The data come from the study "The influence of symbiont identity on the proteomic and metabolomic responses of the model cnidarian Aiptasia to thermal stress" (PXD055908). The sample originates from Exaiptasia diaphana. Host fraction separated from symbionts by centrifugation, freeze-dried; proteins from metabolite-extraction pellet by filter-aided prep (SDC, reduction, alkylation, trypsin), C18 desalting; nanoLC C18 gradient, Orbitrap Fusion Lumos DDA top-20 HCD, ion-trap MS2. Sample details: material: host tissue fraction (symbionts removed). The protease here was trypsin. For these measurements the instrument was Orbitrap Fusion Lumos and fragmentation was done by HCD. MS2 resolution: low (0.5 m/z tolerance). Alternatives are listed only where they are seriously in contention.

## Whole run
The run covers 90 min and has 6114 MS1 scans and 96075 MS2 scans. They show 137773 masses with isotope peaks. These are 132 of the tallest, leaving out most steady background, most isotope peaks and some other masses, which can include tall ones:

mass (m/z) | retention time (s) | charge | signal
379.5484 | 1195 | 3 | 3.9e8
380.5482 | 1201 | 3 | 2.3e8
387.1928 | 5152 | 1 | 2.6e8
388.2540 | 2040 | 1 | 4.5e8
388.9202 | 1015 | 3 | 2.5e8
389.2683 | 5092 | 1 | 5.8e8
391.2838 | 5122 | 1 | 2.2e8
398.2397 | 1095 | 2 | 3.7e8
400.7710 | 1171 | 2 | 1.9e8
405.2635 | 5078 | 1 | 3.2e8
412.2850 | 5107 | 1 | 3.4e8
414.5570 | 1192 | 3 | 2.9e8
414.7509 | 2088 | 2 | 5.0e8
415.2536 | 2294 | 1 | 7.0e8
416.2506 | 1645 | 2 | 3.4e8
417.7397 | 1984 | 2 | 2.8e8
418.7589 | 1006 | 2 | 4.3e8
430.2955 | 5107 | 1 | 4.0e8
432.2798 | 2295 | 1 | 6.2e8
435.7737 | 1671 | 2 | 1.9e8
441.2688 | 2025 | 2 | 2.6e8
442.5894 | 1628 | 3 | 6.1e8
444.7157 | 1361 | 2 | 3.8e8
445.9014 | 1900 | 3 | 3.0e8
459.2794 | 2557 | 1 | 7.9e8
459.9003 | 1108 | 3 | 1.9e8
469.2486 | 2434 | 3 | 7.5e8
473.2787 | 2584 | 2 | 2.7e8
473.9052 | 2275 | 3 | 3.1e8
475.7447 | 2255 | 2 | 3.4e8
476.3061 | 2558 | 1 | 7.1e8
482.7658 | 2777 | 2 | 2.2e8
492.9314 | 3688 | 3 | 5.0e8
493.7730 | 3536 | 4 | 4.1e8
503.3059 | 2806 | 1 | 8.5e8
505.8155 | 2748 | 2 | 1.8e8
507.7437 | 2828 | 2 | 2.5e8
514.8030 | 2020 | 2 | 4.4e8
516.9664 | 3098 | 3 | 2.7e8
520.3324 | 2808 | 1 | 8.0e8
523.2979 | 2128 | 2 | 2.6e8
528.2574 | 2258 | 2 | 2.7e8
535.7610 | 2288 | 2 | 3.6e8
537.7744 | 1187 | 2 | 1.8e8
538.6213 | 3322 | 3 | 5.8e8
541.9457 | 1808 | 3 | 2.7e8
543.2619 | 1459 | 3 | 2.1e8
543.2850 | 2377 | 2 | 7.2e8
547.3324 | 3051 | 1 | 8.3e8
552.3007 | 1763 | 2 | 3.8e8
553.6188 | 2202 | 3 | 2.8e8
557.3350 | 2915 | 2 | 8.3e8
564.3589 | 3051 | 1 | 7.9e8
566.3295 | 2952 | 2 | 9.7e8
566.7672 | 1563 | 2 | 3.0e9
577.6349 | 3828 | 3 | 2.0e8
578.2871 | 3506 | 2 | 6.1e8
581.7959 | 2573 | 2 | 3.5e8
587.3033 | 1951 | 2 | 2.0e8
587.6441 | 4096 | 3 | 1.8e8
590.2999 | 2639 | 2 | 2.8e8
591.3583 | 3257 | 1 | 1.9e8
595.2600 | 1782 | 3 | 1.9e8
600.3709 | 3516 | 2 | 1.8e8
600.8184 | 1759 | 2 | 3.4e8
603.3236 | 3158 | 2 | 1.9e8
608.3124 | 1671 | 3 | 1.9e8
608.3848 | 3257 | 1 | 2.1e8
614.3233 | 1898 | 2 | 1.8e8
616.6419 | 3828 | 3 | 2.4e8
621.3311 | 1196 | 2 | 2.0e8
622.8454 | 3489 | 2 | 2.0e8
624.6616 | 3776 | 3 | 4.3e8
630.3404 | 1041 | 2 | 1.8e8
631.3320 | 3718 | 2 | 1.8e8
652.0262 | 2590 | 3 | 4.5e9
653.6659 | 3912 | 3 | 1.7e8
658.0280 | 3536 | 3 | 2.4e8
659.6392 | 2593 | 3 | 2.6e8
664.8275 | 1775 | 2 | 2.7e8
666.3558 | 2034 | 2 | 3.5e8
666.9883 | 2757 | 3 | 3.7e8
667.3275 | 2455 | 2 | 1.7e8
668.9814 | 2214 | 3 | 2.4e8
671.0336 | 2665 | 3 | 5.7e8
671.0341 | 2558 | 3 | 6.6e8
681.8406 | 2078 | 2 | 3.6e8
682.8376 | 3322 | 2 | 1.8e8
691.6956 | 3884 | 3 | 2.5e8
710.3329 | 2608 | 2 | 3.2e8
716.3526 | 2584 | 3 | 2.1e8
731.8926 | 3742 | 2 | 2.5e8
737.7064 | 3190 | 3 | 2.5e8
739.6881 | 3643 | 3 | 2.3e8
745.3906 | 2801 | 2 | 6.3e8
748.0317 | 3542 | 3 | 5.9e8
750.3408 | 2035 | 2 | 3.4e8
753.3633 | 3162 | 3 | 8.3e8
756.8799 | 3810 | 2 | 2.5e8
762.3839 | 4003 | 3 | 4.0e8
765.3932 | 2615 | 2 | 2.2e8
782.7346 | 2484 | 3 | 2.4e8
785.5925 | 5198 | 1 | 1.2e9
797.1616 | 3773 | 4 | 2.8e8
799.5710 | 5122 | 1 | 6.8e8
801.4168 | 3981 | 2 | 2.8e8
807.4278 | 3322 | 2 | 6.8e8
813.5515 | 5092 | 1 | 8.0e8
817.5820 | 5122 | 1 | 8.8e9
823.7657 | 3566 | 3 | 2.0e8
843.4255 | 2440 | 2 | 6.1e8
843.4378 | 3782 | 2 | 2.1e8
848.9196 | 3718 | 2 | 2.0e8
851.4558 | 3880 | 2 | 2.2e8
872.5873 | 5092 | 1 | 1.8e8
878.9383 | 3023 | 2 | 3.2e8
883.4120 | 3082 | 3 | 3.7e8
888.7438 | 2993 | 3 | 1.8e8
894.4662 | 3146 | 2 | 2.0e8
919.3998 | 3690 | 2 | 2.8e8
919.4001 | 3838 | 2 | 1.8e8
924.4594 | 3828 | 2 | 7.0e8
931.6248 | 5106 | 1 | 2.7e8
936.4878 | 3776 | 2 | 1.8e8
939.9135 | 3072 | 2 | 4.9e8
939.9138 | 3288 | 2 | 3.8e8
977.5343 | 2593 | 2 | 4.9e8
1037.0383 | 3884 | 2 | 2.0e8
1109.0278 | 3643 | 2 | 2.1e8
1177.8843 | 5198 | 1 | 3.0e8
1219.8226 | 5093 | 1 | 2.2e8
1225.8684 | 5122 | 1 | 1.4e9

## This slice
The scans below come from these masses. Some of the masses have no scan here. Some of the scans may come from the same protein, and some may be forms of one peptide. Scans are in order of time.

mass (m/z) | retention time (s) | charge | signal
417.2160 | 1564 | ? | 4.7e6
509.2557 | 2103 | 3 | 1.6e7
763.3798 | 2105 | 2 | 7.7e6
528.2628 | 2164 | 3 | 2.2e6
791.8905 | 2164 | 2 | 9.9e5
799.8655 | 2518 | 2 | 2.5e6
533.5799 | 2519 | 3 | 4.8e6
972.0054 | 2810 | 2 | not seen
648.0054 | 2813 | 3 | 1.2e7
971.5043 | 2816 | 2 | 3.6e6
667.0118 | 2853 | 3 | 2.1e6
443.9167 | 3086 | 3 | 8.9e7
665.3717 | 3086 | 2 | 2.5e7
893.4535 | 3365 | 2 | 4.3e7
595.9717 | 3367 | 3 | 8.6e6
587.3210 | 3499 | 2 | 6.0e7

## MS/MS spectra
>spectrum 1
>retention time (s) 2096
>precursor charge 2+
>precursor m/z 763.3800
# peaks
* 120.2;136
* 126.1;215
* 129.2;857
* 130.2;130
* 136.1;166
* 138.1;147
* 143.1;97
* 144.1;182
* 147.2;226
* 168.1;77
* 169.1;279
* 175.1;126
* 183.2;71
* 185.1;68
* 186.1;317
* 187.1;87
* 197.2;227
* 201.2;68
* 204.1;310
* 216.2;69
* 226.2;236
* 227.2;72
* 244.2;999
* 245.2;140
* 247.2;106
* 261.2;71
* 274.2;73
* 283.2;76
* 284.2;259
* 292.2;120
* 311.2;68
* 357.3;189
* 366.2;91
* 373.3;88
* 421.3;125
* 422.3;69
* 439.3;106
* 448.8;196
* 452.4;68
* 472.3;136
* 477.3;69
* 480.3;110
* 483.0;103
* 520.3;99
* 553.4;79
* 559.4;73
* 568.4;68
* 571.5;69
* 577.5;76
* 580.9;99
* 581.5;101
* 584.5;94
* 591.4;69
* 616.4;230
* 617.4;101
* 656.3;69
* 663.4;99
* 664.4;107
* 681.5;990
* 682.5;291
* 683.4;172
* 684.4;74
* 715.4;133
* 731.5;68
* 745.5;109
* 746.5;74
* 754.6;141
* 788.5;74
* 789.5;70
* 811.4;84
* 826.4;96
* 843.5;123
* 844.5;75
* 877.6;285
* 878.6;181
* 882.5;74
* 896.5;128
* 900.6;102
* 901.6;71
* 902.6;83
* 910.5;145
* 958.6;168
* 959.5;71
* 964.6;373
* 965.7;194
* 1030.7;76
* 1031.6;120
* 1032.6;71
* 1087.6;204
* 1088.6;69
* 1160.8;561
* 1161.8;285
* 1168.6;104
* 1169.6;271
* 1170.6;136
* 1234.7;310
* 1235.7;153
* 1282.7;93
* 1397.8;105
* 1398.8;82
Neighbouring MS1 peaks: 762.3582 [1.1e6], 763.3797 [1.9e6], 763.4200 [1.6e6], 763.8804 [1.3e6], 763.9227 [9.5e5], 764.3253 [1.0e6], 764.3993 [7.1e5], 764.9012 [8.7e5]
Candidate: KYFEDQVGSDLPK
Confidence: almost certain, 99%
Close rivals: none close
Ion assignments:
mz,ion
147.2,y1
244.2,y2
357.3,y3
472.3,y4
559.4,y5
616.4,y6
715.4,y7
843.5,y8
958.6,y9
1087.6,y10
1234.7,y11
1397.8,y12
292.2,b2
439.3,b3
568.4,b4
683.4,b5
811.4,b6
910.5,b7
1169.6,b10
1282.7,b11
129.2,y1-H2O
226.2,y2-H2O
274.2,b2-H2O
421.3,b3-H2O
681.5,b12-H2O++
882.5,a7
754.6,precursor-H2O++
120.2,F immonium
136.1,Y immonium
617.4,y6 isotope
684.4,b5 isotope
844.5,y8 isotope
959.5,y9 isotope
1088.6,y10 isotope
1170.6,b10 isotope
1235.7,y11 isotope
1398.8,y12 isotope

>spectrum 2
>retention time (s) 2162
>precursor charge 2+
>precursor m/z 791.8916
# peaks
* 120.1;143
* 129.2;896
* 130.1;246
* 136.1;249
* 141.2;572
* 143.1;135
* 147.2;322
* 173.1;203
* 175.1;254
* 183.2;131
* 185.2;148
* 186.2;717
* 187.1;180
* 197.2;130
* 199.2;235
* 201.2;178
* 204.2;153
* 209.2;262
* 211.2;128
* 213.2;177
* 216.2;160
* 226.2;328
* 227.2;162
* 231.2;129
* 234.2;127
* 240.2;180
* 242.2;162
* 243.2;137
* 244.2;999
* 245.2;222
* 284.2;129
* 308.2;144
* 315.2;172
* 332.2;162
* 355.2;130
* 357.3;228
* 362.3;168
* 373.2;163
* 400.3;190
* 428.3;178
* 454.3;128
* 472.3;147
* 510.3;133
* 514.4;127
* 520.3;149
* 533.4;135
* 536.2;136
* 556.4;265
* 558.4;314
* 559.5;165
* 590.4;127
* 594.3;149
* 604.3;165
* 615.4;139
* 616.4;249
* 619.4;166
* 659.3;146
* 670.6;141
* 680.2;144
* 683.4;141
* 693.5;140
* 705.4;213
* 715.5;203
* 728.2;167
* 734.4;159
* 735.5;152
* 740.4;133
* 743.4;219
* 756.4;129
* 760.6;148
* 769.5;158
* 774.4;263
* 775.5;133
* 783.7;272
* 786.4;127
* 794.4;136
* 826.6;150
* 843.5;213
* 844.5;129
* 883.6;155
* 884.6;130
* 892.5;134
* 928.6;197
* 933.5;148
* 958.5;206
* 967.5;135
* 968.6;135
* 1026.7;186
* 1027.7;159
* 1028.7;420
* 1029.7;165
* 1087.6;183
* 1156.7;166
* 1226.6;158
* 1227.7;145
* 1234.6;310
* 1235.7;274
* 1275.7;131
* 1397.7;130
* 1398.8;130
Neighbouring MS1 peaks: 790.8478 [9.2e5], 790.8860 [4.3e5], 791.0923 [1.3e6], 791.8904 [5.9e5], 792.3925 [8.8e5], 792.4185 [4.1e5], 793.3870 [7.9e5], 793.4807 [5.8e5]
Relative to scan 1, the neutral mass is about 57.02 Da heavier. Shared peaks include that scan's y4, y6, y7, y8, y9, y10, y11 and y12. Moved by the same mass: that scan's b5 to 740.4, b7 to 967.5, b10 to 1226.6.
Candidate: [+57.0215]-KYFEDQVGSDLPK
Confidence: highly likely, 90%
Close rivals: none close
Ion assignments:
mz,ion
147.2,y1
244.2,y2
357.3,y3
472.3,y4
616.4,y6
715.5,y7
843.5,y8
958.5,y9
1087.6,y10
1234.6,y11
1397.7,y12
186.2,b1
740.4,b5
967.5,b7
1226.6,b10
129.2,y1-H2O
226.2,y2-H2O
454.3,y4-H2O
332.2,b2-NH3
120.1,F immonium
136.1,Y immonium
844.5,y8 isotope
1227.7,b10 isotope
1235.7,y11 isotope
1398.8,y12 isotope

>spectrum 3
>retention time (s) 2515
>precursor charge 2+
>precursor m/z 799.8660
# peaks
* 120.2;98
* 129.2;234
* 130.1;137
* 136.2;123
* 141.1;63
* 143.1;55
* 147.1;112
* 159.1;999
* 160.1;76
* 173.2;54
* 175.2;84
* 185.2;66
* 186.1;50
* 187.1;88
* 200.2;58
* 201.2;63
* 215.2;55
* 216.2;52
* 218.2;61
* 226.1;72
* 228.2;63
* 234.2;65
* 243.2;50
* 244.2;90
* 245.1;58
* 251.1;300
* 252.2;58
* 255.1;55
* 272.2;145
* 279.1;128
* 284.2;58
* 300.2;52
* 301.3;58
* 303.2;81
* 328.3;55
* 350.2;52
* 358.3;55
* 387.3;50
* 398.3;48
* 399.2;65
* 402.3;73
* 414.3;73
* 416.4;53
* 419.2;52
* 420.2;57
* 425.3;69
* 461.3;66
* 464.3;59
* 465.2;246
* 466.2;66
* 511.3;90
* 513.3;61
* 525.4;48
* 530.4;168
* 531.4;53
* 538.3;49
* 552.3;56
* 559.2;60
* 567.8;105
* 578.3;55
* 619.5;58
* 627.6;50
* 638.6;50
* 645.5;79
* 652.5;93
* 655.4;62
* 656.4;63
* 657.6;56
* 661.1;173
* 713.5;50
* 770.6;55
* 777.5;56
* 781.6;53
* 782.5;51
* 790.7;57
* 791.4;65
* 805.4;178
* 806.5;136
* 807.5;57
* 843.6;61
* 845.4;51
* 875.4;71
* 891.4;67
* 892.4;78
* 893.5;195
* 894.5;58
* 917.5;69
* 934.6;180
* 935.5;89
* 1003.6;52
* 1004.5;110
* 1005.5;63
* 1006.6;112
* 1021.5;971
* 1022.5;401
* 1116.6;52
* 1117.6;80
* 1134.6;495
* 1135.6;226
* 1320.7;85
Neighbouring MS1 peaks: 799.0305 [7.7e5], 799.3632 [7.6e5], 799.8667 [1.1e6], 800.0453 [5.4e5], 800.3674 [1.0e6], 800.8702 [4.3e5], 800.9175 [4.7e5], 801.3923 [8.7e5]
Candidate: DYWLSEC[+57.0215]DNLRK
Confidence: almost certain, 99%
Close rivals: none close
Ion assignments:
mz,ion
147.1,y1
303.2,y2
416.4,y3
530.4,y4
645.5,y5
805.4,y6
934.6,y7
1021.5,y8
511.3,y8++
1134.6,y9
567.8,y9++
1320.7,y10
661.1,y10++
279.1,b2
465.2,b3
578.3,b4
129.2,y1-H2O
513.3,y4-NH3
917.5,y7-NH3
1003.6,y8-H2O
1004.5,y8-NH3
1116.6,y9-H2O
1117.6,y9-NH3
251.1,a2
136.2,Y immonium
159.1,W immonium
466.2,b3 isotope
531.4,y4 isotope
935.5,y7 isotope
1005.5,y8-NH3 isotope
1022.5,y8 isotope
1135.6,y9 isotope

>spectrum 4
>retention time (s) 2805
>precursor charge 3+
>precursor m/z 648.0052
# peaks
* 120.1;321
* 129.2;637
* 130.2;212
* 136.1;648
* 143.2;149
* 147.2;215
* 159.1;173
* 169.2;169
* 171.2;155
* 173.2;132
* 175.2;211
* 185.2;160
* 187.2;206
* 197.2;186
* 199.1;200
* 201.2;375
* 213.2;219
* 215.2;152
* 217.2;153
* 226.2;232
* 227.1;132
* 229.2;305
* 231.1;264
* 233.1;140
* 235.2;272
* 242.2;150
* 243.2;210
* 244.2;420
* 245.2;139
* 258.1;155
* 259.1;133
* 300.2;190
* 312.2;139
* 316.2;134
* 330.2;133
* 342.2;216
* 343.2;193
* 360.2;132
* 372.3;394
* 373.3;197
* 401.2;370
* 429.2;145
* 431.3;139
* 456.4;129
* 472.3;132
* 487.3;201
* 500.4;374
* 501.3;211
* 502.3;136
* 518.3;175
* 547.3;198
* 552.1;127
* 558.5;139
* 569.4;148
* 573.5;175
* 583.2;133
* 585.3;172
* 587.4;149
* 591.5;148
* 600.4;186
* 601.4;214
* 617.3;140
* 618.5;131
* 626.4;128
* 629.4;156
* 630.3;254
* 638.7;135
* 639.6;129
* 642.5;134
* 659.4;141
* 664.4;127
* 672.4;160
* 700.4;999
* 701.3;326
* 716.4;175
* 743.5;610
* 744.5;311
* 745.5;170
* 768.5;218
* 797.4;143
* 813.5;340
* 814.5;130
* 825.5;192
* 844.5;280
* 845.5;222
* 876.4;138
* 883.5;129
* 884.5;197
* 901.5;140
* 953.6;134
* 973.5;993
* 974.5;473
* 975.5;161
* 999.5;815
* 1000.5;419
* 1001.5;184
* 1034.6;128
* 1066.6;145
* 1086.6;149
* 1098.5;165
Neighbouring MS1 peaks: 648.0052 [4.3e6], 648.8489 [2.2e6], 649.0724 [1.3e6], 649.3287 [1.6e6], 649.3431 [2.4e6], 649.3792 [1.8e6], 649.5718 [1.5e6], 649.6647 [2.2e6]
Candidate: RANNEDIADVTPVGFVPK
Confidence: almost certain, 99%
Close rivals: none close
Ion assignments:
mz,ion
147.2,y1
244.2,y2
343.2,y3
547.3,y5
743.5,y7
372.3,y7++
844.5,y8
342.2,b3
456.4,b4
585.3,b5
700.4,b6
813.5,b7
884.5,b8
999.5,b9
500.4,b9++
1098.5,b10
600.4,b11++
226.2,y2-H2O
629.4,y6-NH3
129.2,a1 or y1-H2O
472.3,y9++ or y4-H2O
120.1,F immonium
701.3,b6 isotope
744.5,y7 isotope
814.5,b7 isotope
1000.5,b9 isotope

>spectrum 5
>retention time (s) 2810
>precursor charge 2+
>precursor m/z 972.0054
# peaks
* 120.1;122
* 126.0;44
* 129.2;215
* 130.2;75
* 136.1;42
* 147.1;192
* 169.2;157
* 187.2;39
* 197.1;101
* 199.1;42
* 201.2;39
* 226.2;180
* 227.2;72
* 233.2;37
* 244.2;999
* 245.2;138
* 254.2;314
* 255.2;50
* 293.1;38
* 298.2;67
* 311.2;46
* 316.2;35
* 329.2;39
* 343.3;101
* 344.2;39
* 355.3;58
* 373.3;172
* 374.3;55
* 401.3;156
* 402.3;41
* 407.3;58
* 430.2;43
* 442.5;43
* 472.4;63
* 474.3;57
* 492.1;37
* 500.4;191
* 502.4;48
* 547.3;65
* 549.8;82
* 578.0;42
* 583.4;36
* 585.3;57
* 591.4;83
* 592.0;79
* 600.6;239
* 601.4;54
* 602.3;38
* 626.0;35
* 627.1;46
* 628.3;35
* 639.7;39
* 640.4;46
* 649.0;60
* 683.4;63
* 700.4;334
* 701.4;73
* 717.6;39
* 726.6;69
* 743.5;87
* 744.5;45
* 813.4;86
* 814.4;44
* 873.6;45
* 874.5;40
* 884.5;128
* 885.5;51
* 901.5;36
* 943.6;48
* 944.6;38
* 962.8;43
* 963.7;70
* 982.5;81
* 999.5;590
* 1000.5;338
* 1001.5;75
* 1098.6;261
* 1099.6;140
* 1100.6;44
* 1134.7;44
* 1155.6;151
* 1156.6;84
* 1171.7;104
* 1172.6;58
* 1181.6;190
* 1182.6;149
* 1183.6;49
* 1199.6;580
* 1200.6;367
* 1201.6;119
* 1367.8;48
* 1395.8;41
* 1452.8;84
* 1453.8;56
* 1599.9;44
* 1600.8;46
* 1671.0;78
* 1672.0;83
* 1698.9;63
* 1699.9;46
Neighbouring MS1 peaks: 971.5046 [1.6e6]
Candidate: RANNEDIADVTPVGFVPK selected as M+1
Confidence: almost certain, 99%
Close rivals: none close
Ion assignments:
mz,ion
147.1,y1
244.2,y2
343.3,y3
547.3,y5
743.5,y7
943.6,y9
585.3,b5
700.4,b6
813.4,b7
884.5,b8
999.5,b9
500.4,b9++
1098.6,b10
549.8,b10++
1199.6,b11
600.6,b11++
1395.8,b13
1452.8,b14
1599.9,b15
1698.9,b16
226.2,y2-H2O
683.4,b6-NH3
982.5,b9-NH3
1181.6,b11-H2O
591.4,b11-H2O++
1171.7,a11
1367.8,a13
1671.0,a16
129.2,a1 or y1-H2O
120.1,F immonium
701.4,b6 isotope
744.5,y7 isotope
814.4,b7 isotope
885.5,b8 isotope
1000.5,b9 isotope
1099.6,b10 isotope
1200.6,b11 isotope
1453.8,b14 isotope
1699.9,b16 isotope

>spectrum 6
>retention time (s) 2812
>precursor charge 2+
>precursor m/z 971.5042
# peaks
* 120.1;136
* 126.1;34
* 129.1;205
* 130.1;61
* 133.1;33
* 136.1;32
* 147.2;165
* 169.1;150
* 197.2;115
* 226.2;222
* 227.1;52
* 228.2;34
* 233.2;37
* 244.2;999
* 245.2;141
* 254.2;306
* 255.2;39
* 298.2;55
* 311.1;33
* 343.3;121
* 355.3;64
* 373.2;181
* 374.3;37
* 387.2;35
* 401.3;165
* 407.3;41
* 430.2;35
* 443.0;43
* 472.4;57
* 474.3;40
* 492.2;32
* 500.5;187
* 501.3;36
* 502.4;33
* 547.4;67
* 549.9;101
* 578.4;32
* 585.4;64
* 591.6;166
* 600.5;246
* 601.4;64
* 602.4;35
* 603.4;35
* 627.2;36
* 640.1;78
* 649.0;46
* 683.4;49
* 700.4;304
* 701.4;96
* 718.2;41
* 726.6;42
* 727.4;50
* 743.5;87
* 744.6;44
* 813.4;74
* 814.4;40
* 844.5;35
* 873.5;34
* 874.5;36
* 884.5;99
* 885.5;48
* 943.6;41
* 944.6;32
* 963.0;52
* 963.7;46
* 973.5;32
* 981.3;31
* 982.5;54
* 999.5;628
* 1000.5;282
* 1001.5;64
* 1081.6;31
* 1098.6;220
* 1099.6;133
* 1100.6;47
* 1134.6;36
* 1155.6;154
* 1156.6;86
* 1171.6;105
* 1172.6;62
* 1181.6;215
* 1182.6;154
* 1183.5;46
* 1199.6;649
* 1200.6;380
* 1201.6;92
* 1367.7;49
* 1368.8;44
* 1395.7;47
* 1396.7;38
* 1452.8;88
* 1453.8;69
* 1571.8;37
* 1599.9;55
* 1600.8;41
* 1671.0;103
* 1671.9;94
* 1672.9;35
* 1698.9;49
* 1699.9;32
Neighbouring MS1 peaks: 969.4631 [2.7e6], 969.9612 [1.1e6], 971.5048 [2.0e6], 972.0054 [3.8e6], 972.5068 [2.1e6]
Same neutral mass as scan 4, at another charge and at about the same time. The peaks in common include that scan's b10, b11++, y1, y2, y3, y5, y7 and y8.
Candidate: RANNEDIADVTPVGFVPK
Confidence: almost certain, 99%
Close rivals: none close
Ion assignments:
mz,ion
147.2,y1
244.2,y2
343.3,y3
547.4,y5
743.5,y7
844.5,y8
943.6,y9
228.2,b2
585.4,b5
700.4,b6
813.4,b7
884.5,b8
999.5,b9
500.5,b9++
1098.6,b10
549.9,b10++
1199.6,b11
600.5,b11++
1395.7,b13
1452.8,b14
1599.9,b15
1698.9,b16
226.2,y2-H2O
683.4,b6-NH3
982.5,b9-NH3
1081.6,b10-NH3
1181.6,b11-H2O
1171.6,a11
1367.7,a13
1571.8,a15
1671.0,a16
129.1,a1 or y1-H2O
120.1,F immonium
701.4,b6 isotope
744.6,y7 isotope
814.4,b7 isotope
885.5,b8 isotope
1000.5,b9 isotope
1099.6,b10 isotope
1200.6,b11 isotope
1396.7,b13 isotope
1453.8,b14 isotope
1699.9,b16 isotope

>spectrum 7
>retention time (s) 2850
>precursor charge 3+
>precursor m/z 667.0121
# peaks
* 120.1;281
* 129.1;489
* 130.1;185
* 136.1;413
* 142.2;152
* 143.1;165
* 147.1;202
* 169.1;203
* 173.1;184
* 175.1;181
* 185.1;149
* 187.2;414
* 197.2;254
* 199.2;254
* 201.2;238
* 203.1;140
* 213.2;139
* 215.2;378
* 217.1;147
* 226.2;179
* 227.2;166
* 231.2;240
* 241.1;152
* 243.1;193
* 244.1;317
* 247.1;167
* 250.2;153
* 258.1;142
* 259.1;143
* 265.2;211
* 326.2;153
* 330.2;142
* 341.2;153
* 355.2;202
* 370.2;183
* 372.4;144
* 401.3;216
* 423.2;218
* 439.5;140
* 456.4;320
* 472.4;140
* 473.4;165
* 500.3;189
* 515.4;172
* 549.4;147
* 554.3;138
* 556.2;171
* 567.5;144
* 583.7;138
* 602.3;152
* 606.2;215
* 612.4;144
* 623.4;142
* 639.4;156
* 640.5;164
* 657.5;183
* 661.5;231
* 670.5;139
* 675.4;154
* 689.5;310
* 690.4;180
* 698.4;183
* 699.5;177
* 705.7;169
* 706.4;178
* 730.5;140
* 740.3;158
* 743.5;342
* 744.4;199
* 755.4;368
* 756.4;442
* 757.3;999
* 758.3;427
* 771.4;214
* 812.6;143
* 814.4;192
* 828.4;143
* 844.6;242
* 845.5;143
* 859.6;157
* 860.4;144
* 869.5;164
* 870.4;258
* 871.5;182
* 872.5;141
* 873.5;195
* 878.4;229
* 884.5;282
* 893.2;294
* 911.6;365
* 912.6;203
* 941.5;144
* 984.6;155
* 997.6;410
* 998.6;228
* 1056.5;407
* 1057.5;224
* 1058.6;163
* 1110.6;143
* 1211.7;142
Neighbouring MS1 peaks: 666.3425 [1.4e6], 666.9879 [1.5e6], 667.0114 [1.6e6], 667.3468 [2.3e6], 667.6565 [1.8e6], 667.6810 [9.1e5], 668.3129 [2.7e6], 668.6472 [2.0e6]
Compared with scan 6, this peptide measures about 57.02 Da heavier. The peaks in common include scan 6's y1, y2, y7 and y8. Moved by the same mass: scan 6's b6 to 757.3, b7 to 870.4, b8 to 941.5, b9 to 1056.5.
Candidate: [+57.0215]-RANNEDIADVTPVGFVPK
Confidence: more likely than not, 75%
Close rivals: RANNE[+57.0215]DIADVTPVGFVPK - less likely, 5%; RANNED[+57.0215]IADVTPVGFVPK - less likely, 5%
Too few site-determining ions to place the modification firmly.
Ion assignments (best match):
mz,ion
147.1,y1
244.1,y2
743.5,y7
372.4,y7++
844.6,y8
757.3,b6
870.4,b7
941.5,b8
1056.5,b9
755.4,b14++
878.4,b16++
129.1,y1-H2O
226.2,y2-H2O
326.2,y3-NH3
472.4,y9++ or y4-H2O
120.1,F immonium
744.4,y7 isotope
758.3,b6 isotope
845.5,y8 isotope
871.5,b7 isotope
1057.5,b9 isotope

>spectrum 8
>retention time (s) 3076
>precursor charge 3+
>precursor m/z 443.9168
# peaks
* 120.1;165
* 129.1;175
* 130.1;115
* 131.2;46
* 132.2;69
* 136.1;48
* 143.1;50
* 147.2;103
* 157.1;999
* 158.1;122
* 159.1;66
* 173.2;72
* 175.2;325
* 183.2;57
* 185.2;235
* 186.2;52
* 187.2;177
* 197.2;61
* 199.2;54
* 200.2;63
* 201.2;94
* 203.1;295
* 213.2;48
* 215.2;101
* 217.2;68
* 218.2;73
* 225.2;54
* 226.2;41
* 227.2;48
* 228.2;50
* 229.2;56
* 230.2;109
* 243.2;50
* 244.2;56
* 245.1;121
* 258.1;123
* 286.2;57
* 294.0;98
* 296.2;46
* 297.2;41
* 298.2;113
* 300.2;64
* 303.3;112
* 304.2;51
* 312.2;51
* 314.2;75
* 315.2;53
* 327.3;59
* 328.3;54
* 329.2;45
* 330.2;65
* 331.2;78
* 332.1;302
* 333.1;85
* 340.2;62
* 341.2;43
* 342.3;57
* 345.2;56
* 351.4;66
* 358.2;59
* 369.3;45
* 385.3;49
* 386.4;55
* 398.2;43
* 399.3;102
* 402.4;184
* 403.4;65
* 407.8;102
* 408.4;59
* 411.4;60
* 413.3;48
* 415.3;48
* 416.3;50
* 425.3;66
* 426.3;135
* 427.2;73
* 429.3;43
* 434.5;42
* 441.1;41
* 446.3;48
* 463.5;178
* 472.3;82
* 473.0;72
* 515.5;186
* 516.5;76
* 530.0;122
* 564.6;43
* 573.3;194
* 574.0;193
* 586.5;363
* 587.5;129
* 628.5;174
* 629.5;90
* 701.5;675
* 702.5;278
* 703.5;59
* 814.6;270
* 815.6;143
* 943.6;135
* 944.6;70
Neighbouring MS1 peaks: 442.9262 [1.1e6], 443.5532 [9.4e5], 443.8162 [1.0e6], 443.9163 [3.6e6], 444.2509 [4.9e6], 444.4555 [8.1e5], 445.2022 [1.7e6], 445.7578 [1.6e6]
Candidate: AISDELDALVKR
Confidence: almost certain, 99%
Close rivals: none close
Ion assignments:
mz,ion
175.2,y1
303.3,y2
402.4,y3
515.5,y4
586.5,y5
294.0,y5++
701.5,y6
351.4,y6++
814.6,y7
407.8,y7++
943.6,y8
472.3,y8++
530.0,y9++
573.3,y10++
185.2,b2
385.3,y3-NH3
463.5,y8-H2O++
157.1,y1-H2O or a2
403.4,y3 isotope
516.5,y4 isotope
587.5,y5 isotope
702.5,y6 isotope
815.6,y7 isotope
944.6,y8 isotope

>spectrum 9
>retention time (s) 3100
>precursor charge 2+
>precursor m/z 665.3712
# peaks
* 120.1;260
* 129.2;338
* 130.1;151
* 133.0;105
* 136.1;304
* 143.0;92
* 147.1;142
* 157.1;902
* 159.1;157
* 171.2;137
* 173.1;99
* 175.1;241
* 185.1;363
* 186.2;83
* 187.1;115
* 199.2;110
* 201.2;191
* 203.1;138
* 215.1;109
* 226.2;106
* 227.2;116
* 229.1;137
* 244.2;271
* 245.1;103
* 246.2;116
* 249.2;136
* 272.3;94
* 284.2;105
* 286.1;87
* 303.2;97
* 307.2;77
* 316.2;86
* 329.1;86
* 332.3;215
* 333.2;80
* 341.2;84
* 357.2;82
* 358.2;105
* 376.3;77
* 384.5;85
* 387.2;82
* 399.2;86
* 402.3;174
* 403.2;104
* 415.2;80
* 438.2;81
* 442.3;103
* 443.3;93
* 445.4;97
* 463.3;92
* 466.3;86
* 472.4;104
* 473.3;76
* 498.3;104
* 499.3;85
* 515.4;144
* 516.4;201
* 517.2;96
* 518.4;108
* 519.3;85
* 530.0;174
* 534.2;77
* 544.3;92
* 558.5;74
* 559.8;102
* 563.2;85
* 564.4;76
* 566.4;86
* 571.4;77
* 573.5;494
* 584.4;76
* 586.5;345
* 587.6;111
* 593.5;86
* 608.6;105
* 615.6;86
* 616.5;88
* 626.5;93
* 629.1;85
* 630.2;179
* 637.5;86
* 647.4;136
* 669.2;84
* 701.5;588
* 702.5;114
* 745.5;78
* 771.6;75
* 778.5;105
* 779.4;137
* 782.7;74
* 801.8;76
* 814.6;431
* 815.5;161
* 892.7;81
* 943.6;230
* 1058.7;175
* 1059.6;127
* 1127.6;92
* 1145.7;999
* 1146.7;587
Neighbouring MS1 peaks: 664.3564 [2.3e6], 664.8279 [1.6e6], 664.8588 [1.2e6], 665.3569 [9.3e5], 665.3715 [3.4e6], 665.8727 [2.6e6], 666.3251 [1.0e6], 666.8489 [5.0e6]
The same neutral mass as scan 8, at another charge and at about the same time. Recurring here: scan 8's y4, y5, y6, y7, y8, y8++, y9++ and y10++.
Candidate: AISDELDALVKR
Confidence: almost certain, 99%
Close rivals: none close
Ion assignments:
mz,ion
175.1,y1
303.2,y2
402.3,y3
515.4,y4
586.5,y5
701.5,y6
814.6,y7
943.6,y8
472.4,y8++
1058.7,y9
530.0,y9++
1145.7,y10
573.5,y10++
185.1,b2
272.3,b3
387.2,b4
516.4,b5
498.3,b5-H2O
244.2,a3
157.1,a2 or y1-H2O
587.6,y5 isotope
702.5,y6 isotope
815.5,y7 isotope
1059.6,y9 isotope
1146.7,y10 isotope

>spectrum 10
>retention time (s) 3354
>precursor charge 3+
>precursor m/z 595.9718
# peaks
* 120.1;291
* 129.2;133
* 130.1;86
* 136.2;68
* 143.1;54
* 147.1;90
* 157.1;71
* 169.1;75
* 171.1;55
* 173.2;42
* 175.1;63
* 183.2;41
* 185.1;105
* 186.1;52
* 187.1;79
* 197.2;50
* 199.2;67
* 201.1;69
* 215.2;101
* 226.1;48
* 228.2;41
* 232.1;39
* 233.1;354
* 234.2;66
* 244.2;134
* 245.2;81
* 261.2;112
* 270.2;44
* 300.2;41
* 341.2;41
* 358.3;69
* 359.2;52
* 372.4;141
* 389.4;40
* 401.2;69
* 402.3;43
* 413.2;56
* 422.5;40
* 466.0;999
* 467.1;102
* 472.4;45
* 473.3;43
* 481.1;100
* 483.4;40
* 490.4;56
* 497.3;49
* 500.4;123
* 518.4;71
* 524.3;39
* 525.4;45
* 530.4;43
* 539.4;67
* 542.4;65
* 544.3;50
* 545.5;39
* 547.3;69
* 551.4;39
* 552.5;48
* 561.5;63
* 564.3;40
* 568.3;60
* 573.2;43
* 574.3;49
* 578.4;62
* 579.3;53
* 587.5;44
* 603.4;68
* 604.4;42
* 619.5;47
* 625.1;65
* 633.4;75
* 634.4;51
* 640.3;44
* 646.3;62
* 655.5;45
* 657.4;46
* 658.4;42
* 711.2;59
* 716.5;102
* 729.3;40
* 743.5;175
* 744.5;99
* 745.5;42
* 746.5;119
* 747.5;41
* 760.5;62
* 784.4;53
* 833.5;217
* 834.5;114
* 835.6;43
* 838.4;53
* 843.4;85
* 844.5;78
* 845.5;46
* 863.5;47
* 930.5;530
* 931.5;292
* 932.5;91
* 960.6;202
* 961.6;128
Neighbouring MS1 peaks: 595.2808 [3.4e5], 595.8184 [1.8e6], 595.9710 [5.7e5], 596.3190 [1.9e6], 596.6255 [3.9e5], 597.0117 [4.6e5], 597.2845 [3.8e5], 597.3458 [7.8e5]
Compared with scan 4, the neutral mass is about 156.10 Da lighter. The peaks in common include scan 4's y1, y2, y5, y7 and y7++. Shifted by that mass: scan 4's b4 to 300.2 (b3 here), b6 to 544.3 (b5 here), b7 to 657.4 (b6 here), b9 to 843.4 (b8 here).
Candidate: ANNEDIADVTPVGFVPK
Confidence: almost certain, 99%
Close rivals: none close
Ion assignments:
mz,ion
147.1,y1
244.2,y2
490.4,y4
547.3,y5
743.5,y7
372.4,y7++
300.2,b3
215.2,b4++
544.3,b5
657.4,b6
843.4,b8
129.2,y1-H2O
120.1,F immonium
744.5,y7 isotope

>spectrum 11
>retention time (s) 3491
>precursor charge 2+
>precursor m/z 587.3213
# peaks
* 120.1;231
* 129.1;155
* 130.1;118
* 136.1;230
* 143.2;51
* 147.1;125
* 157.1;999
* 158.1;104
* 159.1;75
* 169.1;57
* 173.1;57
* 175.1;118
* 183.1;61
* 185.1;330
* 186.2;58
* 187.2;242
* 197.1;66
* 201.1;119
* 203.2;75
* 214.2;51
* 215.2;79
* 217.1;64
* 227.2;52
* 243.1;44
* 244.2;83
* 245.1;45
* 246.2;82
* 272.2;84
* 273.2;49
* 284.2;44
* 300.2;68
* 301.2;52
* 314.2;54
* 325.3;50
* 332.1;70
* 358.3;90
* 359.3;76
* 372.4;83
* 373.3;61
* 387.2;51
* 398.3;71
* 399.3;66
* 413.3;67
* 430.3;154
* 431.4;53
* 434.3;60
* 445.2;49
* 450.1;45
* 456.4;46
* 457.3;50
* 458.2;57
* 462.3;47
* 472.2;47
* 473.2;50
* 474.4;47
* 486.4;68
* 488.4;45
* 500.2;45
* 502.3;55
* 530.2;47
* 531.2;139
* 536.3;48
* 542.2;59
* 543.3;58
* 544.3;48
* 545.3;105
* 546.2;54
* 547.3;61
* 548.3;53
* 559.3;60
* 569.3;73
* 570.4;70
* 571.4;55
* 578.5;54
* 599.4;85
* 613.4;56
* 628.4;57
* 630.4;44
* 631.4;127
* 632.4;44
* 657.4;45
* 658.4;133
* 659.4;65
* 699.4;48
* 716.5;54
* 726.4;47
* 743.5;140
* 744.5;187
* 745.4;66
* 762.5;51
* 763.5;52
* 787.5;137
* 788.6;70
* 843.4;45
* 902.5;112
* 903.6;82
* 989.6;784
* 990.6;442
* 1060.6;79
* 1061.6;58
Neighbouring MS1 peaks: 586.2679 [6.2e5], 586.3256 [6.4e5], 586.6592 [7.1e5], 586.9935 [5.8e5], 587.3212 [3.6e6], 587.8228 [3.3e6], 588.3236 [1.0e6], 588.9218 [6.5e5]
Relative to scan 9, the neutral mass is about 156.10 Da lighter. Shared peaks include that scan's b2, b3 and b4. Moved by the same mass: that scan's y2 to 147.1 (y1 here), y3 to 246.2 (y2 here), y5 to 430.3 (y4 here), y6 to 545.3 (y5 here), y7 to 658.4 (y6 here).
Candidate: AISDELDALVK
Confidence: almost certain, 99%
Close rivals: none close
Ion assignments:
mz,ion
147.1,y1
246.2,y2
430.3,y4
545.3,y5
658.4,y6
787.5,y7
902.5,y8
989.6,y9
185.1,b2
272.2,b3
387.2,b4
744.5,b7
129.1,y1-H2O
413.3,y4-NH3
726.4,b7-H2O
157.1,a2
244.2,a3
431.4,y4 isotope
659.4,y6 isotope
745.4,b7 isotope
788.6,y7 isotope
903.6,y8 isotope
990.6,y9 isotope

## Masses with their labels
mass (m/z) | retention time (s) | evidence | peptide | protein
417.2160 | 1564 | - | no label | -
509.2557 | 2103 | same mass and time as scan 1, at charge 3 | KYFEDQVGSDLPK | phosphoenolpyruvate carboxykinase (GTP) (A0A913X244)
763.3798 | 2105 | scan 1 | KYFEDQVGSDLPK | phosphoenolpyruvate carboxykinase (GTP) (A0A913X244)
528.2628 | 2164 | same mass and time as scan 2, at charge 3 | [+57.0215]-KYFEDQVGSDLPK | phosphoenolpyruvate carboxykinase (GTP) (A0A913X244)
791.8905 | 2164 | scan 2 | [+57.0215]-KYFEDQVGSDLPK | phosphoenolpyruvate carboxykinase (GTP) (A0A913X244)
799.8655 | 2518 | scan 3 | DYWLSEC[+57.0215]DNLRK | phosphoenolpyruvate carboxykinase (GTP) (A0A913X244)
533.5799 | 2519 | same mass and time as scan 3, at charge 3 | DYWLSEC[+57.0215]DNLRK | phosphoenolpyruvate carboxykinase (GTP) (A0A913X244)
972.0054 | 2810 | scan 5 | RANNEDIADVTPVGFVPK selected as M+1 | phosphoenolpyruvate carboxykinase (GTP) (A0A913X244)
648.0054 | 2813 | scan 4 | RANNEDIADVTPVGFVPK | phosphoenolpyruvate carboxykinase (GTP) (A0A913X244)
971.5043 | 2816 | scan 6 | RANNEDIADVTPVGFVPK | phosphoenolpyruvate carboxykinase (GTP) (A0A913X244)
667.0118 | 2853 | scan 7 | [+57.0215]-RANNEDIADVTPVGFVPK (site uncertain) | phosphoenolpyruvate carboxykinase (GTP) (A0A913X244)
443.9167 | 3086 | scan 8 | AISDELDALVKR | phosphoenolpyruvate carboxykinase (GTP) (A0A913X244)
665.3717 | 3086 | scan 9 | AISDELDALVKR | phosphoenolpyruvate carboxykinase (GTP) (A0A913X244)
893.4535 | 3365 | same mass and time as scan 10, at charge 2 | ANNEDIADVTPVGFVPK | phosphoenolpyruvate carboxykinase (GTP) (A0A913X244)
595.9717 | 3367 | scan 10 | ANNEDIADVTPVGFVPK | phosphoenolpyruvate carboxykinase (GTP) (A0A913X244)
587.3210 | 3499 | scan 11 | AISDELDALVK | phosphoenolpyruvate carboxykinase (GTP) (A0A913X244)

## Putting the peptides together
- Scans 1, 2, 3, 4, 5, 6, 7, 8, 9, 10 and 11: 6 peptides of phosphoenolpyruvate carboxykinase (GTP) (A0A913X244). These scans cover residues 564-581 and 606-641 of its 644 residues.